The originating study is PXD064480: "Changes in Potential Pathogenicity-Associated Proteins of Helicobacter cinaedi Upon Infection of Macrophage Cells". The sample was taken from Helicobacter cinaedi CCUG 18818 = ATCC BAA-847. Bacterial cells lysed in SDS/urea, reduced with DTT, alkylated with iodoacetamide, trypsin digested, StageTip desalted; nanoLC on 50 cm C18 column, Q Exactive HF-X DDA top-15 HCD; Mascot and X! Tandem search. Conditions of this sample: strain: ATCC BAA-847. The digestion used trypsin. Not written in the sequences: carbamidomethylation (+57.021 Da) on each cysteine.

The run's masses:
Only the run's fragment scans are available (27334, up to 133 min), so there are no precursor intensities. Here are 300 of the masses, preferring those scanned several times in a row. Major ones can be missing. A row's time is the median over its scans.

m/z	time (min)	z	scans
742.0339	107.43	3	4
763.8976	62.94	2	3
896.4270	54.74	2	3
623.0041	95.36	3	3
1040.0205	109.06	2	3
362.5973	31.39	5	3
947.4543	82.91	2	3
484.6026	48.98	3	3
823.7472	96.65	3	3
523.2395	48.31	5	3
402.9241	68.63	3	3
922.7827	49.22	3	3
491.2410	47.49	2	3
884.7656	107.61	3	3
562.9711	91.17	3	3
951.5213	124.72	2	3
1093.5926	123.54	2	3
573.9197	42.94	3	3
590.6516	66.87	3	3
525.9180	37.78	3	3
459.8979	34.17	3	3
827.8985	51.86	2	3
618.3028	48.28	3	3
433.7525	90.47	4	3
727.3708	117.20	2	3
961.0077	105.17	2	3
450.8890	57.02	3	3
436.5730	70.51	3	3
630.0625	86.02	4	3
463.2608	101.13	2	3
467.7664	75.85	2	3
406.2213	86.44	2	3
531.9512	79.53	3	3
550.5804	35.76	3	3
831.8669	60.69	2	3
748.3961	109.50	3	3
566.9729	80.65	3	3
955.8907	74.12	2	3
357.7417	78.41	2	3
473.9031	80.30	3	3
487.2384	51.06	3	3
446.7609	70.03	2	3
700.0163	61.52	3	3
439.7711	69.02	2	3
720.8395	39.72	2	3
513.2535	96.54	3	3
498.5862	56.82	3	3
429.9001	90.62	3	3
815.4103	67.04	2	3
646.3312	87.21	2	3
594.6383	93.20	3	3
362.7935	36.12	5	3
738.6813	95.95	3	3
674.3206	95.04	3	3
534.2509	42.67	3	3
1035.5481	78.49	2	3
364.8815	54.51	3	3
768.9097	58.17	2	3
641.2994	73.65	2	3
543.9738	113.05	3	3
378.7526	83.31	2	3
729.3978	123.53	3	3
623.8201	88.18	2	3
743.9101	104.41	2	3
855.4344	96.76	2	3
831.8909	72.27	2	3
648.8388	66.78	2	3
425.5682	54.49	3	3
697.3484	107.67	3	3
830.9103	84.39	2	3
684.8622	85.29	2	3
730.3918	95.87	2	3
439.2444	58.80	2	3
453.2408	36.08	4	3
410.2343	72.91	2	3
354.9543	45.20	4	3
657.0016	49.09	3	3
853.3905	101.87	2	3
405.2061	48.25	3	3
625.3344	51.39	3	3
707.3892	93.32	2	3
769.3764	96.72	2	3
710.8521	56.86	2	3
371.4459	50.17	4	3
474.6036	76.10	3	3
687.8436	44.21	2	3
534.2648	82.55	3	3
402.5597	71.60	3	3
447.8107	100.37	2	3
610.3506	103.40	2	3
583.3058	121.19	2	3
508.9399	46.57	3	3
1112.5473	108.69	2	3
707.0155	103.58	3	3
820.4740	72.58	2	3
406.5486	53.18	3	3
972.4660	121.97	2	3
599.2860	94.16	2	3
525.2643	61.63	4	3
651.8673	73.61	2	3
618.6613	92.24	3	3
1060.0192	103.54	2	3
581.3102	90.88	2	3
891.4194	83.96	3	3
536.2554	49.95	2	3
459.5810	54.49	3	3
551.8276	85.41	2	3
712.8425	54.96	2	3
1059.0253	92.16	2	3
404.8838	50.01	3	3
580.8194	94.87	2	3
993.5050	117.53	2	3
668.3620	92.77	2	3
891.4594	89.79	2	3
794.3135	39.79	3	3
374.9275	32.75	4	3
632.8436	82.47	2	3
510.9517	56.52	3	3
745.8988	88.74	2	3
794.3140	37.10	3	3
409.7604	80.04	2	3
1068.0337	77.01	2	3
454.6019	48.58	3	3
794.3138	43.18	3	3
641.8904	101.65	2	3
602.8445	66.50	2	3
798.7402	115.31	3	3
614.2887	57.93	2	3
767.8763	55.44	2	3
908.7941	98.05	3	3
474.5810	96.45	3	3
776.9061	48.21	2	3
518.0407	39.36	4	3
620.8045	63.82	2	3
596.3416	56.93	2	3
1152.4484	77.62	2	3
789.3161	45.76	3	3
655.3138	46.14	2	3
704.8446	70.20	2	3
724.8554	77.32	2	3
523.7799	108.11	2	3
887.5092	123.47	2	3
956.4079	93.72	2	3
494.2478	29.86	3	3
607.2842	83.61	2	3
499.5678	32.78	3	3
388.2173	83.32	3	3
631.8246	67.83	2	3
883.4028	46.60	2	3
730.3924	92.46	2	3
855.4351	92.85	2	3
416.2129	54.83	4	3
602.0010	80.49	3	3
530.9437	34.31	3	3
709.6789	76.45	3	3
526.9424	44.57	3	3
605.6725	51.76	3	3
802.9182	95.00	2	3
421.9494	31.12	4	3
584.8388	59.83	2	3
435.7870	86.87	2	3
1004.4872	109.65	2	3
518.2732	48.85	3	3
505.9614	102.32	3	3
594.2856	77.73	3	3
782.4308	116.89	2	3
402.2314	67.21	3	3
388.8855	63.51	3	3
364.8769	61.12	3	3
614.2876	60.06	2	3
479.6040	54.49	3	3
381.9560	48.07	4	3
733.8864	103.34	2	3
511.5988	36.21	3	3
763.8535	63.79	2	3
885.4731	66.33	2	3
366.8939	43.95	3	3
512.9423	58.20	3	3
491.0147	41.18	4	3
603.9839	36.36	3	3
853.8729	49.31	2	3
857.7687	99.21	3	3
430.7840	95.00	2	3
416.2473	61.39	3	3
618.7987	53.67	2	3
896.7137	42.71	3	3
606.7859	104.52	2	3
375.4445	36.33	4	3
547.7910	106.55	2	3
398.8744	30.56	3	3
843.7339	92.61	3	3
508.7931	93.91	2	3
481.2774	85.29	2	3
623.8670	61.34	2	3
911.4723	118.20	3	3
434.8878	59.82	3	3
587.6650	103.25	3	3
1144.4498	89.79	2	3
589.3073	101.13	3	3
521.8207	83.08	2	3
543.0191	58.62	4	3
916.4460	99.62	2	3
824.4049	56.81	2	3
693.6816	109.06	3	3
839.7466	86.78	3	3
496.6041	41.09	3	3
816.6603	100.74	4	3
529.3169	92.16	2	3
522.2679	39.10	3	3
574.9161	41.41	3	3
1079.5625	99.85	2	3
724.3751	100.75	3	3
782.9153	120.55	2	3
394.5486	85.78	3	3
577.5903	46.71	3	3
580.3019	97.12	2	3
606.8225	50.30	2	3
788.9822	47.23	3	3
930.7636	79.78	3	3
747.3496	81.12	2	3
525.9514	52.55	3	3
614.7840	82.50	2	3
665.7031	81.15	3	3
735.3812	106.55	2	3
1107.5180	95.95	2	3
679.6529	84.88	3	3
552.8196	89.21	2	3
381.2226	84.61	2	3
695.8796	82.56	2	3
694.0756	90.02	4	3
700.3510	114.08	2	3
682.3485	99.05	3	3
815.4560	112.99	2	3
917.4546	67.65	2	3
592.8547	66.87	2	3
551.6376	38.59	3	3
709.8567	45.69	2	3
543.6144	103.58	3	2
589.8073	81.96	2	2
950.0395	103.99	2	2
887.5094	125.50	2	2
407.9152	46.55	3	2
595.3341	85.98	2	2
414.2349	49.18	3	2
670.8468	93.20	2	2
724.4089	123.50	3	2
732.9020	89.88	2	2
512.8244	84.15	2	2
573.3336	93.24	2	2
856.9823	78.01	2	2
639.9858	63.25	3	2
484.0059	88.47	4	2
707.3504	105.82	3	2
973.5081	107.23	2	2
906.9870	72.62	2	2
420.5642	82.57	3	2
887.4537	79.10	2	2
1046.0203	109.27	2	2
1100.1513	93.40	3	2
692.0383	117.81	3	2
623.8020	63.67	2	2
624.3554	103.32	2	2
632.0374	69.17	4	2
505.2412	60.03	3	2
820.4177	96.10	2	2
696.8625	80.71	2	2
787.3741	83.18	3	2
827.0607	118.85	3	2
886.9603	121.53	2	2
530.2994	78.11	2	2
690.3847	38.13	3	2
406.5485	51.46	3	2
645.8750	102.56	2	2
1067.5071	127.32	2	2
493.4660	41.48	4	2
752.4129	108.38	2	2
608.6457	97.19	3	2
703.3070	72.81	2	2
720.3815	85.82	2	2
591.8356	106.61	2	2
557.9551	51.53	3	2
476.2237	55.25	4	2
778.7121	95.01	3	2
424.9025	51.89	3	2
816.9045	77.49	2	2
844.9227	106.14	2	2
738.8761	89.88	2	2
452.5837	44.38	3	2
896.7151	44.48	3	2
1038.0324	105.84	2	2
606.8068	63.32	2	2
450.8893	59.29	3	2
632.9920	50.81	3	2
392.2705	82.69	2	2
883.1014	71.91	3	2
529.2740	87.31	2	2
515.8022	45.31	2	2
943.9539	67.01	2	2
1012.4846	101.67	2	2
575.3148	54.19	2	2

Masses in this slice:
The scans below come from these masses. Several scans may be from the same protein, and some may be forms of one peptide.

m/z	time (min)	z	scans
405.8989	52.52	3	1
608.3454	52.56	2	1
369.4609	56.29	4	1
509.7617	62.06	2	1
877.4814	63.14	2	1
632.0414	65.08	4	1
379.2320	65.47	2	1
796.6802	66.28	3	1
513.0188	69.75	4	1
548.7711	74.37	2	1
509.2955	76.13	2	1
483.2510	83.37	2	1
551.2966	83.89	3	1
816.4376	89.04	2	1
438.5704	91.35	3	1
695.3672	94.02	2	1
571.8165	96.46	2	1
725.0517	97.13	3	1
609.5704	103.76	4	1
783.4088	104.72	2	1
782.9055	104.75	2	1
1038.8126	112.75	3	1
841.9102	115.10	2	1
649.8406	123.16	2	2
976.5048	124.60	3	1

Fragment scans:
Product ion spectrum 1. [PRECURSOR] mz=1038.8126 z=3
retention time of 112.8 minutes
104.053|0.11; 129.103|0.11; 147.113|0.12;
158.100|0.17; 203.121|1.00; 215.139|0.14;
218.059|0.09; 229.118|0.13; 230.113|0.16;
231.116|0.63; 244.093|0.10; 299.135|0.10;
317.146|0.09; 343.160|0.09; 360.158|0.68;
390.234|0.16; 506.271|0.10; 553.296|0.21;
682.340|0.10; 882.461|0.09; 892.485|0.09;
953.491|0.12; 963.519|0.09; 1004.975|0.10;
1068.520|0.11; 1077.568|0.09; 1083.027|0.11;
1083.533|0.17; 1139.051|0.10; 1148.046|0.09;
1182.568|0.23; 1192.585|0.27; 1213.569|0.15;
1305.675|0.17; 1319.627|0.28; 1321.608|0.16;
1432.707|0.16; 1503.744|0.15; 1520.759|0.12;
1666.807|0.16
Hits:
  MVELGCMEGVNEVYALHNDASLEYGSVK (confidence 99%)
Marked peaks: immonium M = 104.053; y1-H2O = 129.103; y1 = 147.113; a2 = 203.121; internal-GC = 218.059; internal-VE = 229.118; b2 = 231.116; internal-NE = 244.093; internal-VNE = 343.160; b3 = 360.158; y4 = 390.234; y5 = 553.296; y6 = 682.340; y8 = 882.461; y9 = 953.491; y18²⁺ = 1004.975; y10 = 1068.520; y20²⁺ = 1083.027; y20²⁺ isotope = 1083.533; y11 = 1182.568; y12 = 1319.627; y13 = 1432.707; y14 = 1503.744; y15 = 1666.807

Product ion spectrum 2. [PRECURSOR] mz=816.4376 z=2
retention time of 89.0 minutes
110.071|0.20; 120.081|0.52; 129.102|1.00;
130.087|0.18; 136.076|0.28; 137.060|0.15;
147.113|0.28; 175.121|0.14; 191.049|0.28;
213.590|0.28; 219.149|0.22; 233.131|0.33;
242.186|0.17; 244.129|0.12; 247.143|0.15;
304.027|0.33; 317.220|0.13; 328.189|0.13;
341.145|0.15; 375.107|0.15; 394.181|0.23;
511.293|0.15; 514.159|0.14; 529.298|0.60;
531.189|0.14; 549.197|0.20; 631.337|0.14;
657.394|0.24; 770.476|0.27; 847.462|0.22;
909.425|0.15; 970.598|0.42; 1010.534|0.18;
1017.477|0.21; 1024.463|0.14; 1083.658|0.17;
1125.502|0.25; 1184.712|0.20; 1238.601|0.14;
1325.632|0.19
Hits: unassigned

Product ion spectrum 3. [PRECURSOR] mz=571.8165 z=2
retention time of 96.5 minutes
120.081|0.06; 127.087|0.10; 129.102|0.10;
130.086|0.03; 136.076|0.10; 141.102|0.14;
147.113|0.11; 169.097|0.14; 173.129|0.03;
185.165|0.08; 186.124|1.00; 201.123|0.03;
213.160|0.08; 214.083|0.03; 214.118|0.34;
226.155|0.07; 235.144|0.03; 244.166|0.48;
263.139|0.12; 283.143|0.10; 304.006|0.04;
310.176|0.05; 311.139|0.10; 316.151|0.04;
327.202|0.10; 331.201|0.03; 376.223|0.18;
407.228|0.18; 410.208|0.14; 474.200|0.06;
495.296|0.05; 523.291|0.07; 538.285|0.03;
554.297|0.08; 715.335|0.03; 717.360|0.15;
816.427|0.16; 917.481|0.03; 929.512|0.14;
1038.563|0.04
Hits:
  NVIVYFYPK (confidence 99%)
Marked peaks: immonium F = 120.081; y1-H2O = 129.102; y1-NH3 = 130.086; immonium Y = 136.076; y1 = 147.113; internal-VI-CO = 185.165; a2 = 186.124; internal-VI = 213.160; b2 = 214.118; y2-H2O = 226.155; internal-VY-CO = 235.144; y2 = 244.166; internal-VY = 263.139; internal-YF-CO = 283.143; b3-NH3 = 310.176; internal-YF = 311.139; b3 = 327.202; internal-IVY = 376.223; y3 = 407.228; internal-VYF = 410.208; internal-YFY = 474.200; internal-IVYF = 523.291; y4 = 554.297; y5 = 717.360; y6 = 816.427; y7 = 929.512

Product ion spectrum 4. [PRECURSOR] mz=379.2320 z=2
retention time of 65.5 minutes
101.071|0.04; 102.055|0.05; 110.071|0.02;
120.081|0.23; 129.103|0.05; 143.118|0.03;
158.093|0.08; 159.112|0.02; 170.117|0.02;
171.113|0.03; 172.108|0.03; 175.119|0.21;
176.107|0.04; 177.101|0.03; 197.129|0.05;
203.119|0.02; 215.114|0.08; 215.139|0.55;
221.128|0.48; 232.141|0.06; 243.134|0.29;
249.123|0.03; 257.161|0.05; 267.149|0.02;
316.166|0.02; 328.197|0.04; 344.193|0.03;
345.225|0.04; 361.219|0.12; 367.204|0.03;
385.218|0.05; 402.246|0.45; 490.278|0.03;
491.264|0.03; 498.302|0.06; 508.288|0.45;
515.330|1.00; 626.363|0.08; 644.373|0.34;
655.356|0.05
Hits:
  LELGLGR (confidence 99%)
Marked peaks: immonium E = 102.055; internal-LG-CO = 143.118; y1-NH3 = 158.093; internal-LG = 171.113; y1 = 175.119; y2-NH3 = 215.114; a2 = 215.139; y2 = 232.141; b2 = 243.134; y3-NH3 = 328.197; y3 = 345.225; y4-NH3 = 385.218; y4 = 402.246; y5-NH3 = 498.302; y5 = 515.330; y6-H2O = 626.363; y6 = 644.373

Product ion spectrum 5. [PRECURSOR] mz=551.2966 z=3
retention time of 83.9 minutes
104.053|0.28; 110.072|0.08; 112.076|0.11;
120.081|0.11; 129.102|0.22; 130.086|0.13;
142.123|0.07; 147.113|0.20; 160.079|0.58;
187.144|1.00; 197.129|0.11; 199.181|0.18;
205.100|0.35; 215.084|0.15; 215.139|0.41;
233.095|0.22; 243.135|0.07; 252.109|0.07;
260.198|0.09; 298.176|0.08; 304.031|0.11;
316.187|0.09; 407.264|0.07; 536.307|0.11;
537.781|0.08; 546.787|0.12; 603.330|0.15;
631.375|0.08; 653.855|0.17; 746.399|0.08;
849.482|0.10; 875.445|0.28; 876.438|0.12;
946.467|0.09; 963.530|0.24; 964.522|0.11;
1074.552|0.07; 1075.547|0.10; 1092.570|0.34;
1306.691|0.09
Hits:
  MTITIENANKEFLK (confidence 99%)
Marked peaks: immonium M = 104.053; immonium F = 120.081; y1-H2O = 129.102; y1-NH3 = 130.086; y1 = 147.113; internal-TI-CO = 187.144; internal-TI-H2O = 197.129; a2 = 205.100; b2-H2O = 215.084; internal-TI = 215.139; b2 = 233.095; internal-IE = 243.135; y2 = 260.198; internal-TIT-H2O = 298.176; internal-TIT = 316.187; y3 = 407.264; y4 = 536.307; y9-H2O²⁺ = 537.781; y9²⁺ = 546.787; y10²⁺ = 603.330; y11²⁺ = 653.855; y7 = 849.482; y8 = 963.530; y9-H2O = 1074.552; y9-NH3 = 1075.547; y9 = 1092.570; y11 = 1306.691

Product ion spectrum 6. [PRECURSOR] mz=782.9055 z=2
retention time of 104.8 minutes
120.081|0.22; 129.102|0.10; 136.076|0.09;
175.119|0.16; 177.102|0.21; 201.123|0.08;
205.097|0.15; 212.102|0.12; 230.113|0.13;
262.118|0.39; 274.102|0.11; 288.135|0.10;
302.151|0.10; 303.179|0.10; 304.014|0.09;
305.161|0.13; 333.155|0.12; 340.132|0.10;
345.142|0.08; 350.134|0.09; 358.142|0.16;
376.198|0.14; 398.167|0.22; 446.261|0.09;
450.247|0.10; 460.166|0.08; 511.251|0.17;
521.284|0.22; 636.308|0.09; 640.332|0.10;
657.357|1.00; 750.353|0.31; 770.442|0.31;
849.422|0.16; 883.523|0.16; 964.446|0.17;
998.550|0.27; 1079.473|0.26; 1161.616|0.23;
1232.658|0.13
Hits:
  GFGAAYDILPNGEIK (confidence 99%)
Marked peaks: immonium F = 120.081; y1-H2O = 129.102; immonium Y = 136.076; a2 = 177.102; b2 = 205.097; internal-PN = 212.102; b3 = 262.118; a4 = 305.161; b4 = 333.155; internal-AYD = 350.134; internal-PNGE = 398.167; y4 = 446.261; internal-PNGEI = 511.251; y6-NH3 = 640.332; y6 = 657.357; y7 = 770.442; y8 = 883.523; y9 = 998.550; y10 = 1161.616; y11 = 1232.658

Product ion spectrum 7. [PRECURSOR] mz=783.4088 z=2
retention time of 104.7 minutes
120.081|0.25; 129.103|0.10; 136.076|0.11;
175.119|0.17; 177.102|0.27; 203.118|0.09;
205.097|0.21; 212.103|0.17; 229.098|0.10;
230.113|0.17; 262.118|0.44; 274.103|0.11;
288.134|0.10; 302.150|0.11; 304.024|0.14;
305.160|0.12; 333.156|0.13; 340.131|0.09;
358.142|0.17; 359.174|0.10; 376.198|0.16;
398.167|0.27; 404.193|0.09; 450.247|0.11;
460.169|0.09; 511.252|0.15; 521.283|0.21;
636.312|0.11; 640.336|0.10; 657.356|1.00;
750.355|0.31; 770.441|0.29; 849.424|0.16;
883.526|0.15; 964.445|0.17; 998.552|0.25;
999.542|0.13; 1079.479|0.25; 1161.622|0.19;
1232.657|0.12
Hits:
  GFGAAYDILPNGEIK picked at isotope +1 (confidence 99%)
Marked peaks: immonium F = 120.081; y1-H2O = 129.103; immonium Y = 136.076; a2 = 177.102; b2 = 205.097; internal-PN = 212.103; b3 = 262.118; a4 = 305.160; b4 = 333.156; a5 = 376.198; internal-PNGE = 398.167; b5 = 404.193; internal-PNGEI = 511.252; y6-NH3 = 640.336; y6 = 657.356; y7 = 770.441; y8 = 883.526; y9 = 998.552; y10 = 1161.622; y11 = 1232.657

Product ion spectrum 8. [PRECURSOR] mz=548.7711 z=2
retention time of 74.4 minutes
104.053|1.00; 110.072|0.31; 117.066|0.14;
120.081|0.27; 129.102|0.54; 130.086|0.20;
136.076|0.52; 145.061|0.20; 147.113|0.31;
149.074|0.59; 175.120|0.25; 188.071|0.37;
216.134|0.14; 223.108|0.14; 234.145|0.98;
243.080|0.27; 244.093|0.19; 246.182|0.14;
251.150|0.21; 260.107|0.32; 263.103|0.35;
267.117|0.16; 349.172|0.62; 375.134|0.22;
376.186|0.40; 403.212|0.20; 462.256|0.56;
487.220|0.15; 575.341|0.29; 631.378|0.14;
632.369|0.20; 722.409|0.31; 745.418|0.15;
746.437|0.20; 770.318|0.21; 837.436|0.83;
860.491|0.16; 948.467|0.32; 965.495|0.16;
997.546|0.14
Hits:
  MQDFIIDSK (confidence 99%)
Marked peaks: immonium M = 104.053; immonium F = 120.081; y1-H2O = 129.102; y1-NH3 = 130.086; y1 = 147.113; y2-H2O = 216.134; y2 = 234.145; b2-NH3 = 243.080; internal-QD = 244.093; b2 = 260.107; internal-DF = 263.103; y3 = 349.172; b3 = 375.134; internal-DFI = 376.186; y4 = 462.256; y5 = 575.341; y6 = 722.409; y7 = 837.436; y8-NH3 = 948.467; y8 = 965.495

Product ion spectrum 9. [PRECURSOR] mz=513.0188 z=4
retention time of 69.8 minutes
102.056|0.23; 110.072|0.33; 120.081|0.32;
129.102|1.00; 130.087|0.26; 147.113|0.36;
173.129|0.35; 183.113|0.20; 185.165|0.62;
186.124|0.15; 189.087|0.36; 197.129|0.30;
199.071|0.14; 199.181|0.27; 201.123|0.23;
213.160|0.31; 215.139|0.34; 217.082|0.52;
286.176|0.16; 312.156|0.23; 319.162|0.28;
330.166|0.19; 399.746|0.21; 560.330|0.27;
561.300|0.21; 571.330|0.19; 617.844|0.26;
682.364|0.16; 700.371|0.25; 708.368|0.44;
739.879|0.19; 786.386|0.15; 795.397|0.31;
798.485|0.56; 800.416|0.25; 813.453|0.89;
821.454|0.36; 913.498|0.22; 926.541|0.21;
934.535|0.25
Hits: unknown

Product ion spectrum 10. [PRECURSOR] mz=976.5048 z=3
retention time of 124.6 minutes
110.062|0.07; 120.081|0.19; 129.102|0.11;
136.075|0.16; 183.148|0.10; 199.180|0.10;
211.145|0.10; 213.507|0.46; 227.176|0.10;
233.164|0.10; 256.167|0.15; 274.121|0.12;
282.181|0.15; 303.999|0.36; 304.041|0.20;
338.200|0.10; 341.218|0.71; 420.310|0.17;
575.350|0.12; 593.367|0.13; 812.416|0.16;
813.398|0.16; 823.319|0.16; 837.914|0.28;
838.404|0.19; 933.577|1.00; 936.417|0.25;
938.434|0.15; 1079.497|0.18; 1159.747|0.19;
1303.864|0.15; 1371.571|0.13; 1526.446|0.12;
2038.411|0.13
Hits: no confident match

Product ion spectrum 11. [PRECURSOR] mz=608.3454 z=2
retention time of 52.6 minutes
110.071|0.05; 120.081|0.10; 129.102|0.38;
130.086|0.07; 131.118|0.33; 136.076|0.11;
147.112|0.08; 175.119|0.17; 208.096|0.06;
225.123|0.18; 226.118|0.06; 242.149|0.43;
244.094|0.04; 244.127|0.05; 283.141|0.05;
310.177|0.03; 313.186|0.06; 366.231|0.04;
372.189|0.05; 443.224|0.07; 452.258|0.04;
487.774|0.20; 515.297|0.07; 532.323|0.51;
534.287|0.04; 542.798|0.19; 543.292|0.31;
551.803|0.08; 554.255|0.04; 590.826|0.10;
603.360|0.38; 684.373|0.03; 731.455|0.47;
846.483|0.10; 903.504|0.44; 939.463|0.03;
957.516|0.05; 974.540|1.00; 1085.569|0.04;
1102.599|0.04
Hits:
  LQAGDKAPLFR (confidence 99%)
Marked peaks: immonium F = 120.081; y1 = 175.119; b2-NH3 = 225.123; b2 = 242.149; internal-AGD = 244.094; internal-DK = 244.127; b3 = 313.186; y6²⁺ = 366.231; internal-AGDK = 372.189; y8²⁺ = 452.258; y9²⁺ = 487.774; y4-NH3 = 515.297; y4 = 532.323; y10-H2O²⁺ = 542.798; y10-NH3²⁺ = 543.292; y10²⁺ = 551.803; y5 = 603.360; b7 = 684.373; y6 = 731.455; y7 = 846.483; y8 = 903.504; y9-NH3 = 957.516; y9 = 974.540; y10-NH3 = 1085.569; y10 = 1102.599

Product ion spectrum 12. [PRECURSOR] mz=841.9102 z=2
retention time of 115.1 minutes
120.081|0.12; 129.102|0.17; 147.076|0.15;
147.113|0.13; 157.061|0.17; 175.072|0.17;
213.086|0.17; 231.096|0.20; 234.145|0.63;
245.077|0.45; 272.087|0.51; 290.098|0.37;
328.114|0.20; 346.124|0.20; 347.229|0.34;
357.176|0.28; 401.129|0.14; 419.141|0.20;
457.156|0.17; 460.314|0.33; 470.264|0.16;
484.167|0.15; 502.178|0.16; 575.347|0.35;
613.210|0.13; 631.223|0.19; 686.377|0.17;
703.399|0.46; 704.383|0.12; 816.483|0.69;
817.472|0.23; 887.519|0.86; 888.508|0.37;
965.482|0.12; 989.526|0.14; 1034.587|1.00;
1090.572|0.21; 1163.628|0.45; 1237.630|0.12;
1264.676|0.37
Hits:
  SSDETEFALQDLLSK (confidence 99%)
Marked peaks: immonium F = 120.081; y1-H2O = 129.102; a2 = 147.076; y1 = 147.113; b2-H2O = 157.061; b2 = 175.072; internal-ET-H2O = 213.086; internal-ET = 231.096; y2 = 234.145; internal-DE = 245.077; b3-H2O = 272.087; b3 = 290.098; internal-DET-H2O = 328.114; internal-DET = 346.124; y3 = 347.229; internal-LQD = 357.176; b4-H2O = 401.129; b4 = 419.141; y4 = 460.314; internal-LQDL = 470.264; b5-H2O = 502.178; b6-H2O = 631.223; y6-NH3 = 686.377; y6 = 703.399; y7 = 816.483; y8 = 887.519; y9 = 1034.587; y10 = 1163.628; y11 = 1264.676

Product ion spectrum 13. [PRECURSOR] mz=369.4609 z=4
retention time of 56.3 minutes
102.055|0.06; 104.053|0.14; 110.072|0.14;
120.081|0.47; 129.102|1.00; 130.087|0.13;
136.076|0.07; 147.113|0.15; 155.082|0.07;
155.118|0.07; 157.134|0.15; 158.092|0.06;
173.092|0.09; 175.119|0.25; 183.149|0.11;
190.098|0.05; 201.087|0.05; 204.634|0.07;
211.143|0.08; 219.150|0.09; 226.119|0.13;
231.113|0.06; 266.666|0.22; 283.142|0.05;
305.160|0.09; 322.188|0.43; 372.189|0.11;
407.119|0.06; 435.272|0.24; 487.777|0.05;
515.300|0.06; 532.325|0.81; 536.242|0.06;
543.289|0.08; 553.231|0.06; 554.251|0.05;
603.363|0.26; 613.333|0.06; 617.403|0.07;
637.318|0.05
Against scan 11, this peptide measures about 259.14 Da heavier. Recurring here: scan 11's y1, y4, y5 and y9²⁺.
Hits:
  MKLQAGDKAPLFR (confidence 99%)
Marked peaks: immonium M = 104.053; immonium F = 120.081; y1-NH3 = 158.092; y1 = 175.119; internal-PL-CO = 183.149; internal-PL = 211.143; y4²⁺ = 266.666; y2-NH3 = 305.160; y2 = 322.188; internal-AGDK = 372.189; y3 = 435.272; y9²⁺ = 487.777; y4-NH3 = 515.300; y4 = 532.325; y10-NH3²⁺ = 543.289; y5 = 603.363

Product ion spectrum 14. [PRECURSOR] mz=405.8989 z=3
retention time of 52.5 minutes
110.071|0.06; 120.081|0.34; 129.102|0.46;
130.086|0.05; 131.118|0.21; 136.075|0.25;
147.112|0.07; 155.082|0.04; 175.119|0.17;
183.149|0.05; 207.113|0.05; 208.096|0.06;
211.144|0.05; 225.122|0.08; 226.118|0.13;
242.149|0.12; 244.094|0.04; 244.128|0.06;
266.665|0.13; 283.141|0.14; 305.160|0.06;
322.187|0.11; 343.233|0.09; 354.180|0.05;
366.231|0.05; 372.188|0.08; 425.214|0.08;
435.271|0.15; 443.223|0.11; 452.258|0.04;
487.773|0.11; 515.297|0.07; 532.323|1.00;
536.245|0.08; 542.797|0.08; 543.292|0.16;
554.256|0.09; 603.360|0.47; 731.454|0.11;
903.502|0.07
The same neutral mass as scan 11, at another charge and at about the same time. The peaks in common include scan 11's y1, y4, y5, y6, y6²⁺, y8, y8²⁺ and y9²⁺.
Hits:
  LQAGDKAPLFR (confidence 99%)
Marked peaks: immonium F = 120.081; y1 = 175.119; internal-PL-CO = 183.149; internal-PL = 211.144; b2-NH3 = 225.122; b2 = 242.149; internal-AGD = 244.094; internal-DK = 244.128; y4²⁺ = 266.665; y2-NH3 = 305.160; y2 = 322.187; y6²⁺ = 366.231; internal-AGDK = 372.188; y3 = 435.271; y8²⁺ = 452.258; y9²⁺ = 487.773; y4-NH3 = 515.297; y4 = 532.323; y10-H2O²⁺ = 542.797; y10-NH3²⁺ = 543.292; y5 = 603.360; y6 = 731.454; y8 = 903.502

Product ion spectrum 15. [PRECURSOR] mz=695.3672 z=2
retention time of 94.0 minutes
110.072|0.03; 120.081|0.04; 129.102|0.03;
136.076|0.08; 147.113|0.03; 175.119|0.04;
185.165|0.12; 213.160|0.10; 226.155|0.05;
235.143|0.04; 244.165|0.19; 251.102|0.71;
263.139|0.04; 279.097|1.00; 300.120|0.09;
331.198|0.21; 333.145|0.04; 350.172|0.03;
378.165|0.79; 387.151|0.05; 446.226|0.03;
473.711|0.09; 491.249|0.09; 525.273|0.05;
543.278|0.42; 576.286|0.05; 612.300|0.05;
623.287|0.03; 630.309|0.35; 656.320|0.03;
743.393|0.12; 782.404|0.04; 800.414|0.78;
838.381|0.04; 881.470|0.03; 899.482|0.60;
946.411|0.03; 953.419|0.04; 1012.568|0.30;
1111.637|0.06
Hits:
  DYVIVGISPDSPK (confidence 99%)
Marked peaks: y1-H2O = 129.102; immonium Y = 136.076; y1 = 147.113; internal-VI-CO = 185.165; internal-VI = 213.160; y2-H2O = 226.155; internal-YV-CO = 235.143; y2 = 244.165; a2 = 251.102; internal-YV = 263.139; b2 = 279.097; internal-SPD = 300.120; y3 = 331.198; a3 = 350.172; b3 = 378.165; internal-SPDS = 387.151; y4 = 446.226; b4 = 491.249; y5 = 543.278; y6-H2O = 612.300; y6 = 630.309; y7 = 743.393; y8-H2O = 782.404; y8 = 800.414; y9-H2O = 881.470; y9 = 899.482; y10 = 1012.568; y11 = 1111.637

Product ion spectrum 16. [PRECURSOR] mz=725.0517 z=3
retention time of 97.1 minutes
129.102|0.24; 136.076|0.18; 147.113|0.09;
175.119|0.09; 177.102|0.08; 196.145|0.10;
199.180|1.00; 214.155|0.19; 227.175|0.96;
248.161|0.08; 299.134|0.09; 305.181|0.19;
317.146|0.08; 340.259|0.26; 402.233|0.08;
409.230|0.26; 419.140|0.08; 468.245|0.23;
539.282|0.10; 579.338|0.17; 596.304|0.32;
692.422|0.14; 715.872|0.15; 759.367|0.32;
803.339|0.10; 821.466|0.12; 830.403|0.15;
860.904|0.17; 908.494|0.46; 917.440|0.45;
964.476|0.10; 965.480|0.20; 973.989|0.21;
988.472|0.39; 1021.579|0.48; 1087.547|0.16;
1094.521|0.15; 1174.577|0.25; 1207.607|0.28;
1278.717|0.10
Hits:
  ILLLSDTDKSVASAYGAYGTK (confidence 99%)
Marked peaks: y1-H2O = 129.102; immonium Y = 136.076; y1 = 147.113; a2 = 199.180; b2 = 227.175; y2 = 248.161; y3 = 305.181; b3 = 340.259; internal-SDTD = 419.140; y4 = 468.245; y5 = 539.282; y6 = 596.304; y7 = 759.367; y8 = 830.403; y17²⁺ = 860.904; y9 = 917.440; y19-NH3²⁺ = 965.480; y19²⁺ = 973.989; y10 = 988.472; y11 = 1087.547; y12 = 1174.577
Looks chimeric with: TASGILSELGLPHR, 2+, precursor 725.90. Ions: y1 = 175.119; b4 = 317.146; y3 = 409.230; y5 = 579.338; y6 = 692.422; y7 = 821.466; y8 = 908.494; y9 = 1021.579; y12 = 1278.717

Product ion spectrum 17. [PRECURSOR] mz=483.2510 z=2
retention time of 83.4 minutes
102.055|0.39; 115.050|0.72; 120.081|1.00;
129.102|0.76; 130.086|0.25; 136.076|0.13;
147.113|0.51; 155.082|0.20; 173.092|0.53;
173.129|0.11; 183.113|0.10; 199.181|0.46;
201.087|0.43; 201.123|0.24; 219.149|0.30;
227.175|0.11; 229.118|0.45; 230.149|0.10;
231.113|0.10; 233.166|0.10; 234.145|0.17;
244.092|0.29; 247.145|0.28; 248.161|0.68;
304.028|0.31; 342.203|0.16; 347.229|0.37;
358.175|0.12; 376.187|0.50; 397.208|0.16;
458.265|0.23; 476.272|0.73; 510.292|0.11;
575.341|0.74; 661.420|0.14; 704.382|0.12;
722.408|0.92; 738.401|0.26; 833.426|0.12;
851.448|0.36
Relative to scan 8, this peptide measures about 131.04 Da lighter. Recurring here: scan 8's y1, y2, y5 and y6. Shifted by that mass: that scan's b3 to 244.092 (b2 here).
Hits:
  QDFIIDSK (confidence 90%)
Marked peaks: immonium F = 120.081; y1-H2O = 129.102; y1-NH3 = 130.086; y1 = 147.113; y2 = 234.145; b2 = 244.092; internal-IID = 342.203; internal-DFI = 376.187; y5 = 575.341; y6 = 722.408

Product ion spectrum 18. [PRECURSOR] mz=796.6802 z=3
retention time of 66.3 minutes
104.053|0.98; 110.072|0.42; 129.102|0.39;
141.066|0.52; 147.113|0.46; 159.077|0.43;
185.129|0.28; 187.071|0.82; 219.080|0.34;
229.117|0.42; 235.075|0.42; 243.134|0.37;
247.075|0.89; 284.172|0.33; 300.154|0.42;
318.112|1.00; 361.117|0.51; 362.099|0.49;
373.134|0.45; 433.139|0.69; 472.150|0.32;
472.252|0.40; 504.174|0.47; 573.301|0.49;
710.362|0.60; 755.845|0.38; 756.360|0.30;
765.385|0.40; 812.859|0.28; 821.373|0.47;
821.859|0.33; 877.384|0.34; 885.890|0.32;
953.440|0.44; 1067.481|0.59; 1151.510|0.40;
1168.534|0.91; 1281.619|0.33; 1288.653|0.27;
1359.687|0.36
Hits:
  ADMDALEMNDLTNNEHTSTHK picked at isotope +1 (confidence 99%)
Marked peaks: immonium M = 104.053; immonium H = 110.072; y1-H2O = 129.102; y1 = 147.113; a2 = 159.077; internal-AL = 185.129; b2 = 187.071; internal-DM-CO = 219.080; internal-DL = 229.117; internal-LE = 243.134; internal-DM = 247.075; y2 = 284.172; internal-DAL = 300.154; b3 = 318.112; internal-MND = 361.117; internal-DMD = 362.099; b4 = 433.139; y4 = 472.252; b5 = 504.174; y5 = 573.301; y6 = 710.362; y13²⁺ = 755.845; y14-NH3²⁺ = 812.859; y14²⁺ = 821.373; y15-NH3²⁺ = 877.384; y15²⁺ = 885.890; y8 = 953.440; y9 = 1067.481; y10-NH3 = 1151.510; y10 = 1168.534; y11 = 1281.619

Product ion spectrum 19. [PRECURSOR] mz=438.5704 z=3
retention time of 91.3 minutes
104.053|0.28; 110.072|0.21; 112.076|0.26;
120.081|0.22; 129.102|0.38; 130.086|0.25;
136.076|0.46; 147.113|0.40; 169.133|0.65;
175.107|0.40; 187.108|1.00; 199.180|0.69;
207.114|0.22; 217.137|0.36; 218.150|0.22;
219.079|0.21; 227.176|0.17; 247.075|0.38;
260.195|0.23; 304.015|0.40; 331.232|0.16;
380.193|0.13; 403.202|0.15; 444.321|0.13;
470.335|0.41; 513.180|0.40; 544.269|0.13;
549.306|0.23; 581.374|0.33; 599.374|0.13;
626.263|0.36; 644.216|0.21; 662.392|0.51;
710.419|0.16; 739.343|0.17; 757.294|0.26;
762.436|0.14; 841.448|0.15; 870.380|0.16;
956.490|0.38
Hits:
  ILMDMEHIIAK (confidence 99%)
Marked peaks: immonium M = 104.053; immonium H = 110.072; y1-H2O = 129.102; y1-NH3 = 130.086; y1 = 147.113; a2 = 199.180; y2 = 218.150; b2 = 227.176; y3 = 331.232; internal-EHI = 380.193; y4 = 444.321; internal-DMEH = 513.180; y9²⁺ = 544.269; y5 = 581.374; y6 = 710.419; y7 = 841.448; b7 = 870.380; y8 = 956.490

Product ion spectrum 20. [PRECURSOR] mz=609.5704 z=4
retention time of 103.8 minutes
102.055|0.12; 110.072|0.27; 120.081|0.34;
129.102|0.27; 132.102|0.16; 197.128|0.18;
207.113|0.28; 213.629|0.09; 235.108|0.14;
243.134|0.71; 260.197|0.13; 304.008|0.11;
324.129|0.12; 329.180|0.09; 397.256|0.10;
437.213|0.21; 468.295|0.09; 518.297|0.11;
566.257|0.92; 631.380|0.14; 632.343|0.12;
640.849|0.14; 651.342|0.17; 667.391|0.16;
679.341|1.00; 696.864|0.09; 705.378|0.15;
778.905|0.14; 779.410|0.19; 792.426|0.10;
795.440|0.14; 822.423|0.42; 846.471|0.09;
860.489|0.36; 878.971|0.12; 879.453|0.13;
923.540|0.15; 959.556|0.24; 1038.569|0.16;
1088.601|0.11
Hits:
  HGELEIISFEELDKQAQAHLK (confidence 99%)
Marked peaks: immonium E = 102.055; immonium H = 110.072; immonium F = 120.081; y1-H2O = 129.102; internal-SF-CO = 207.113; internal-SF = 235.108; internal-EL = 243.134; y2 = 260.197; b3 = 324.129; y3 = 397.256; b4 = 437.213; y4 = 468.295; b5 = 566.257; y11-NH3²⁺ = 632.343; y11²⁺ = 640.849; a6 = 651.342; y6 = 667.391; b6 = 679.341; y12-NH3²⁺ = 696.864; y12²⁺ = 705.378; y13²⁺ = 778.905; y13²⁺ isotope = 779.410; b7 = 792.426; y7 = 795.440; y14²⁺ = 822.423; y15²⁺ = 878.971; b8 = 879.453; y8 = 923.540; y9 = 1038.569
Looks chimeric with: FKEIITAGVEL, 2+, precursor 610.35. Ions: y1 = 132.102; b4 = 518.297; b5 = 631.380; b8 = 860.489; b9 = 959.556; b10 = 1088.601

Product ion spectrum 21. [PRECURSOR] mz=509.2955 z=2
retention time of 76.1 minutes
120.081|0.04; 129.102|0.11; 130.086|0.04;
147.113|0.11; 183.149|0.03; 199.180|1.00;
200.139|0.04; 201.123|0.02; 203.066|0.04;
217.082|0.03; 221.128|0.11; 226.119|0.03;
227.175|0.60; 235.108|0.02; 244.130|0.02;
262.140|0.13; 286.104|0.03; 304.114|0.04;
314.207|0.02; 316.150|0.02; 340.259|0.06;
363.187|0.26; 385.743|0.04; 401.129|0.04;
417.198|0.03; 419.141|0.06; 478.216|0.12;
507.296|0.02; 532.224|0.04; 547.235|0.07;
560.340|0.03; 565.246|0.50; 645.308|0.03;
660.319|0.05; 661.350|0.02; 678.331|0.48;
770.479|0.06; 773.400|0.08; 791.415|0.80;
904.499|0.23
Compared with scan 16, this peptide measures about 1155.56 Da lighter. Shared peaks include that scan's b2, b3 and y1.
Hits:
  ILLLSDTDK (confidence 99%)
Marked peaks: y1-H2O = 129.102; y1-NH3 = 130.086; y1 = 147.113; a2 = 199.180; internal-LS = 201.123; internal-SD = 203.066; internal-DT = 217.082; b2 = 227.175; y2-H2O = 244.130; y2 = 262.140; internal-SDT-H2O = 286.104; internal-SDT = 304.114; internal-LLS = 314.207; internal-LSD = 316.150; b3 = 340.259; y3 = 363.187; internal-LSDT = 417.198; internal-SDTD = 419.141; y4 = 478.216; y5-H2O = 547.235; y5 = 565.246; y6-H2O = 660.319; y6 = 678.331; y7-H2O = 773.400; y7 = 791.415; y8 = 904.499

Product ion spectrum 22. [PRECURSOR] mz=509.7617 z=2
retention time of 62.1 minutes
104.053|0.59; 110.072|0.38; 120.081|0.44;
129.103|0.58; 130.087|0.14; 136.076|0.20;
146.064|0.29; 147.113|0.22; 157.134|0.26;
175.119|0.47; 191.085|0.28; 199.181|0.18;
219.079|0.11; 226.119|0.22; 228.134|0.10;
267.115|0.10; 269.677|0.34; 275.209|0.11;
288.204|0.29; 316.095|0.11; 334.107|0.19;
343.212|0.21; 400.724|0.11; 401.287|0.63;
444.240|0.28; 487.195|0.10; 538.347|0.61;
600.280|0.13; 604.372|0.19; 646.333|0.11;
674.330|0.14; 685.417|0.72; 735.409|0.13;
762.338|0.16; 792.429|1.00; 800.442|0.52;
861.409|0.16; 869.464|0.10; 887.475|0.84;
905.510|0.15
Hits:
  MSDFHLIR (confidence 99%)
Marked peaks: immonium M = 104.053; immonium H = 110.072; immonium F = 120.081; y1 = 175.119; a2 = 191.085; b2 = 219.079; y4²⁺ = 269.677; y2 = 288.204; b3-H2O = 316.095; b3 = 334.107; y5²⁺ = 343.212; y6²⁺ = 400.724; y3 = 401.287; y7²⁺ = 444.240; internal-SDFH = 487.195; y4 = 538.347; y5 = 685.417; y6 = 800.442; y7-H2O = 869.464; y7 = 887.475

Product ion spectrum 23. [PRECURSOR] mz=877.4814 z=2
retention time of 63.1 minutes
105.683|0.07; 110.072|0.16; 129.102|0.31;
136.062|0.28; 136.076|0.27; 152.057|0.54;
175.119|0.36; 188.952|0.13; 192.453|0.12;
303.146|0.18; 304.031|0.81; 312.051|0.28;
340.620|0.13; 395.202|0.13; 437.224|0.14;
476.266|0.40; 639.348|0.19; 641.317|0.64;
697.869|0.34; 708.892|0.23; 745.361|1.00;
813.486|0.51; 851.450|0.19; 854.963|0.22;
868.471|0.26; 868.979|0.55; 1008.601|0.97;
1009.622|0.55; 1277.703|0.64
Hits: no reliable match

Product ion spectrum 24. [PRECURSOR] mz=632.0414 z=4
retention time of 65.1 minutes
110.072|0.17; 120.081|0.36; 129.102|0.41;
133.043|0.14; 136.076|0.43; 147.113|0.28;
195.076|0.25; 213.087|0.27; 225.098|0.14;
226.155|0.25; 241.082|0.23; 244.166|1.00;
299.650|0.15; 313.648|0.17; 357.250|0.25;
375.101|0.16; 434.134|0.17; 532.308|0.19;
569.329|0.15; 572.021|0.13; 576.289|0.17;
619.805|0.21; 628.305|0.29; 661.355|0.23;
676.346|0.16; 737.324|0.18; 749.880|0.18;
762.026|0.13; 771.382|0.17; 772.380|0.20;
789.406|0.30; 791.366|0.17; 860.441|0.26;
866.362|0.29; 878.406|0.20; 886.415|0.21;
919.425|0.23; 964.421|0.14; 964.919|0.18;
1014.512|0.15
Hits: no reliable match

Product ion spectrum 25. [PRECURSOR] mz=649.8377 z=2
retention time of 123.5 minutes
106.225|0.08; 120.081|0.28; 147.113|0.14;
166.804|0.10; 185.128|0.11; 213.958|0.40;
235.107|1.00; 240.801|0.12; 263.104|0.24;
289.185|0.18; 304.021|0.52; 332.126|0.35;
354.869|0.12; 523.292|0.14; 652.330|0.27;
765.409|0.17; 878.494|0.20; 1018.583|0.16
Hits:
  DFSALLESFAAK (confidence 99%)
Marked peaks: immonium F = 120.081; y1 = 147.113; internal-AL = 185.128; a2 = 235.107; b2 = 263.104; y3 = 289.185; b3-H2O = 332.126; y5 = 523.292; y6 = 652.330; y7 = 765.409; y8 = 878.494

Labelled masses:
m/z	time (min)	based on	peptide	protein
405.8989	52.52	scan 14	LQAGDKAPLFR	bcp
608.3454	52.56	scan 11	LQAGDKAPLFR	bcp
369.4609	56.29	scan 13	MKLQAGDKAPLFR	bcp
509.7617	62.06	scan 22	MSDFHLIR	Pyridoxamine 5'-phosphate oxidase family protein (A0ABN0B978)
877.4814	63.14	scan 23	not assigned	-
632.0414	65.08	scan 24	not assigned	-
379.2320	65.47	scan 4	LELGLGR	Pyridoxamine 5'-phosphate oxidase family protein (A0ABN0B978)
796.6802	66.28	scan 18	ADMDALEMNDLTNNEHTSTHK picked at isotope +1	Amidohydrolase (A0ABN0BAF4)
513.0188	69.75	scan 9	not assigned	-
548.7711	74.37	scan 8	MQDFIIDSK	Amidohydrolase (A0ABN0BAF4)
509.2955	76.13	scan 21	ILLLSDTDK	bcp
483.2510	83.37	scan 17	QDFIIDSK	Amidohydrolase (A0ABN0BAF4)
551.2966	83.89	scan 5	MTITIENANKEFLK	Uncharacterized protein (A0AAI8MMF9)
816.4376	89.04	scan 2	not assigned	-
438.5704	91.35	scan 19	ILMDMEHIIAK	Amidohydrolase (A0ABN0BAF4)
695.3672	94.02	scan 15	DYVIVGISPDSPK	bcp
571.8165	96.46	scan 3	NVIVYFYPK	bcp
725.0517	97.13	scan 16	ILLLSDTDKSVASAYGAYGTK	bcp
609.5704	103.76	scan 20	HGELEIISFEELDKQAQAHLK	Uncharacterized protein (A0AAI8MMF9)
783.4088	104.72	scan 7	GFGAAYDILPNGEIK picked at isotope +1	Pyridoxamine 5'-phosphate oxidase family protein (A0ABN0B978)
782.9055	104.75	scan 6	GFGAAYDILPNGEIK	Pyridoxamine 5'-phosphate oxidase family protein (A0ABN0B978)
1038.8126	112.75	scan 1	MVELGCMEGVNEVYALHNDASLEYGSVK	Amidohydrolase (A0ABN0BAF4)
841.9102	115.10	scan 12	SSDETEFALQDLLSK	bcp
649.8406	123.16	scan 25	DFSALLESFAAK	bcp
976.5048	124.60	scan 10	not assigned	-

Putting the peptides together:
- Scans 1, 8, 17, 18 and 19: 5 peptides of Amidohydrolase (HCCG_00239, A0ABN0BAF4). These scans cover residues 1-9, 78-98, 150-177 and 217-227 of its 395 residues.
- Scans 3, 11, 12, 13, 14, 15, 16, 21 and 25: 8 peptides of Putative peroxiredoxin bcp (bcp, A0AAI8MKG1). These scans cover residues 1-13, 16-39, 51-75 and 88-108 of its 152 residues.
- Scans 4, 6, 7 and 22: 3 peptides of Pyridoxamine 5'-phosphate oxidase family protein (HCCG_00641, A0ABN0B978). These scans cover residues 206-220 and 224-238 of its 259 residues.
- Scans 5 and 20: 2 peptides of Uncharacterized protein (HCBAA847_1030, A0AAI8MMF9). These scans cover residues 1-14 and 53-73 of its 81 residues.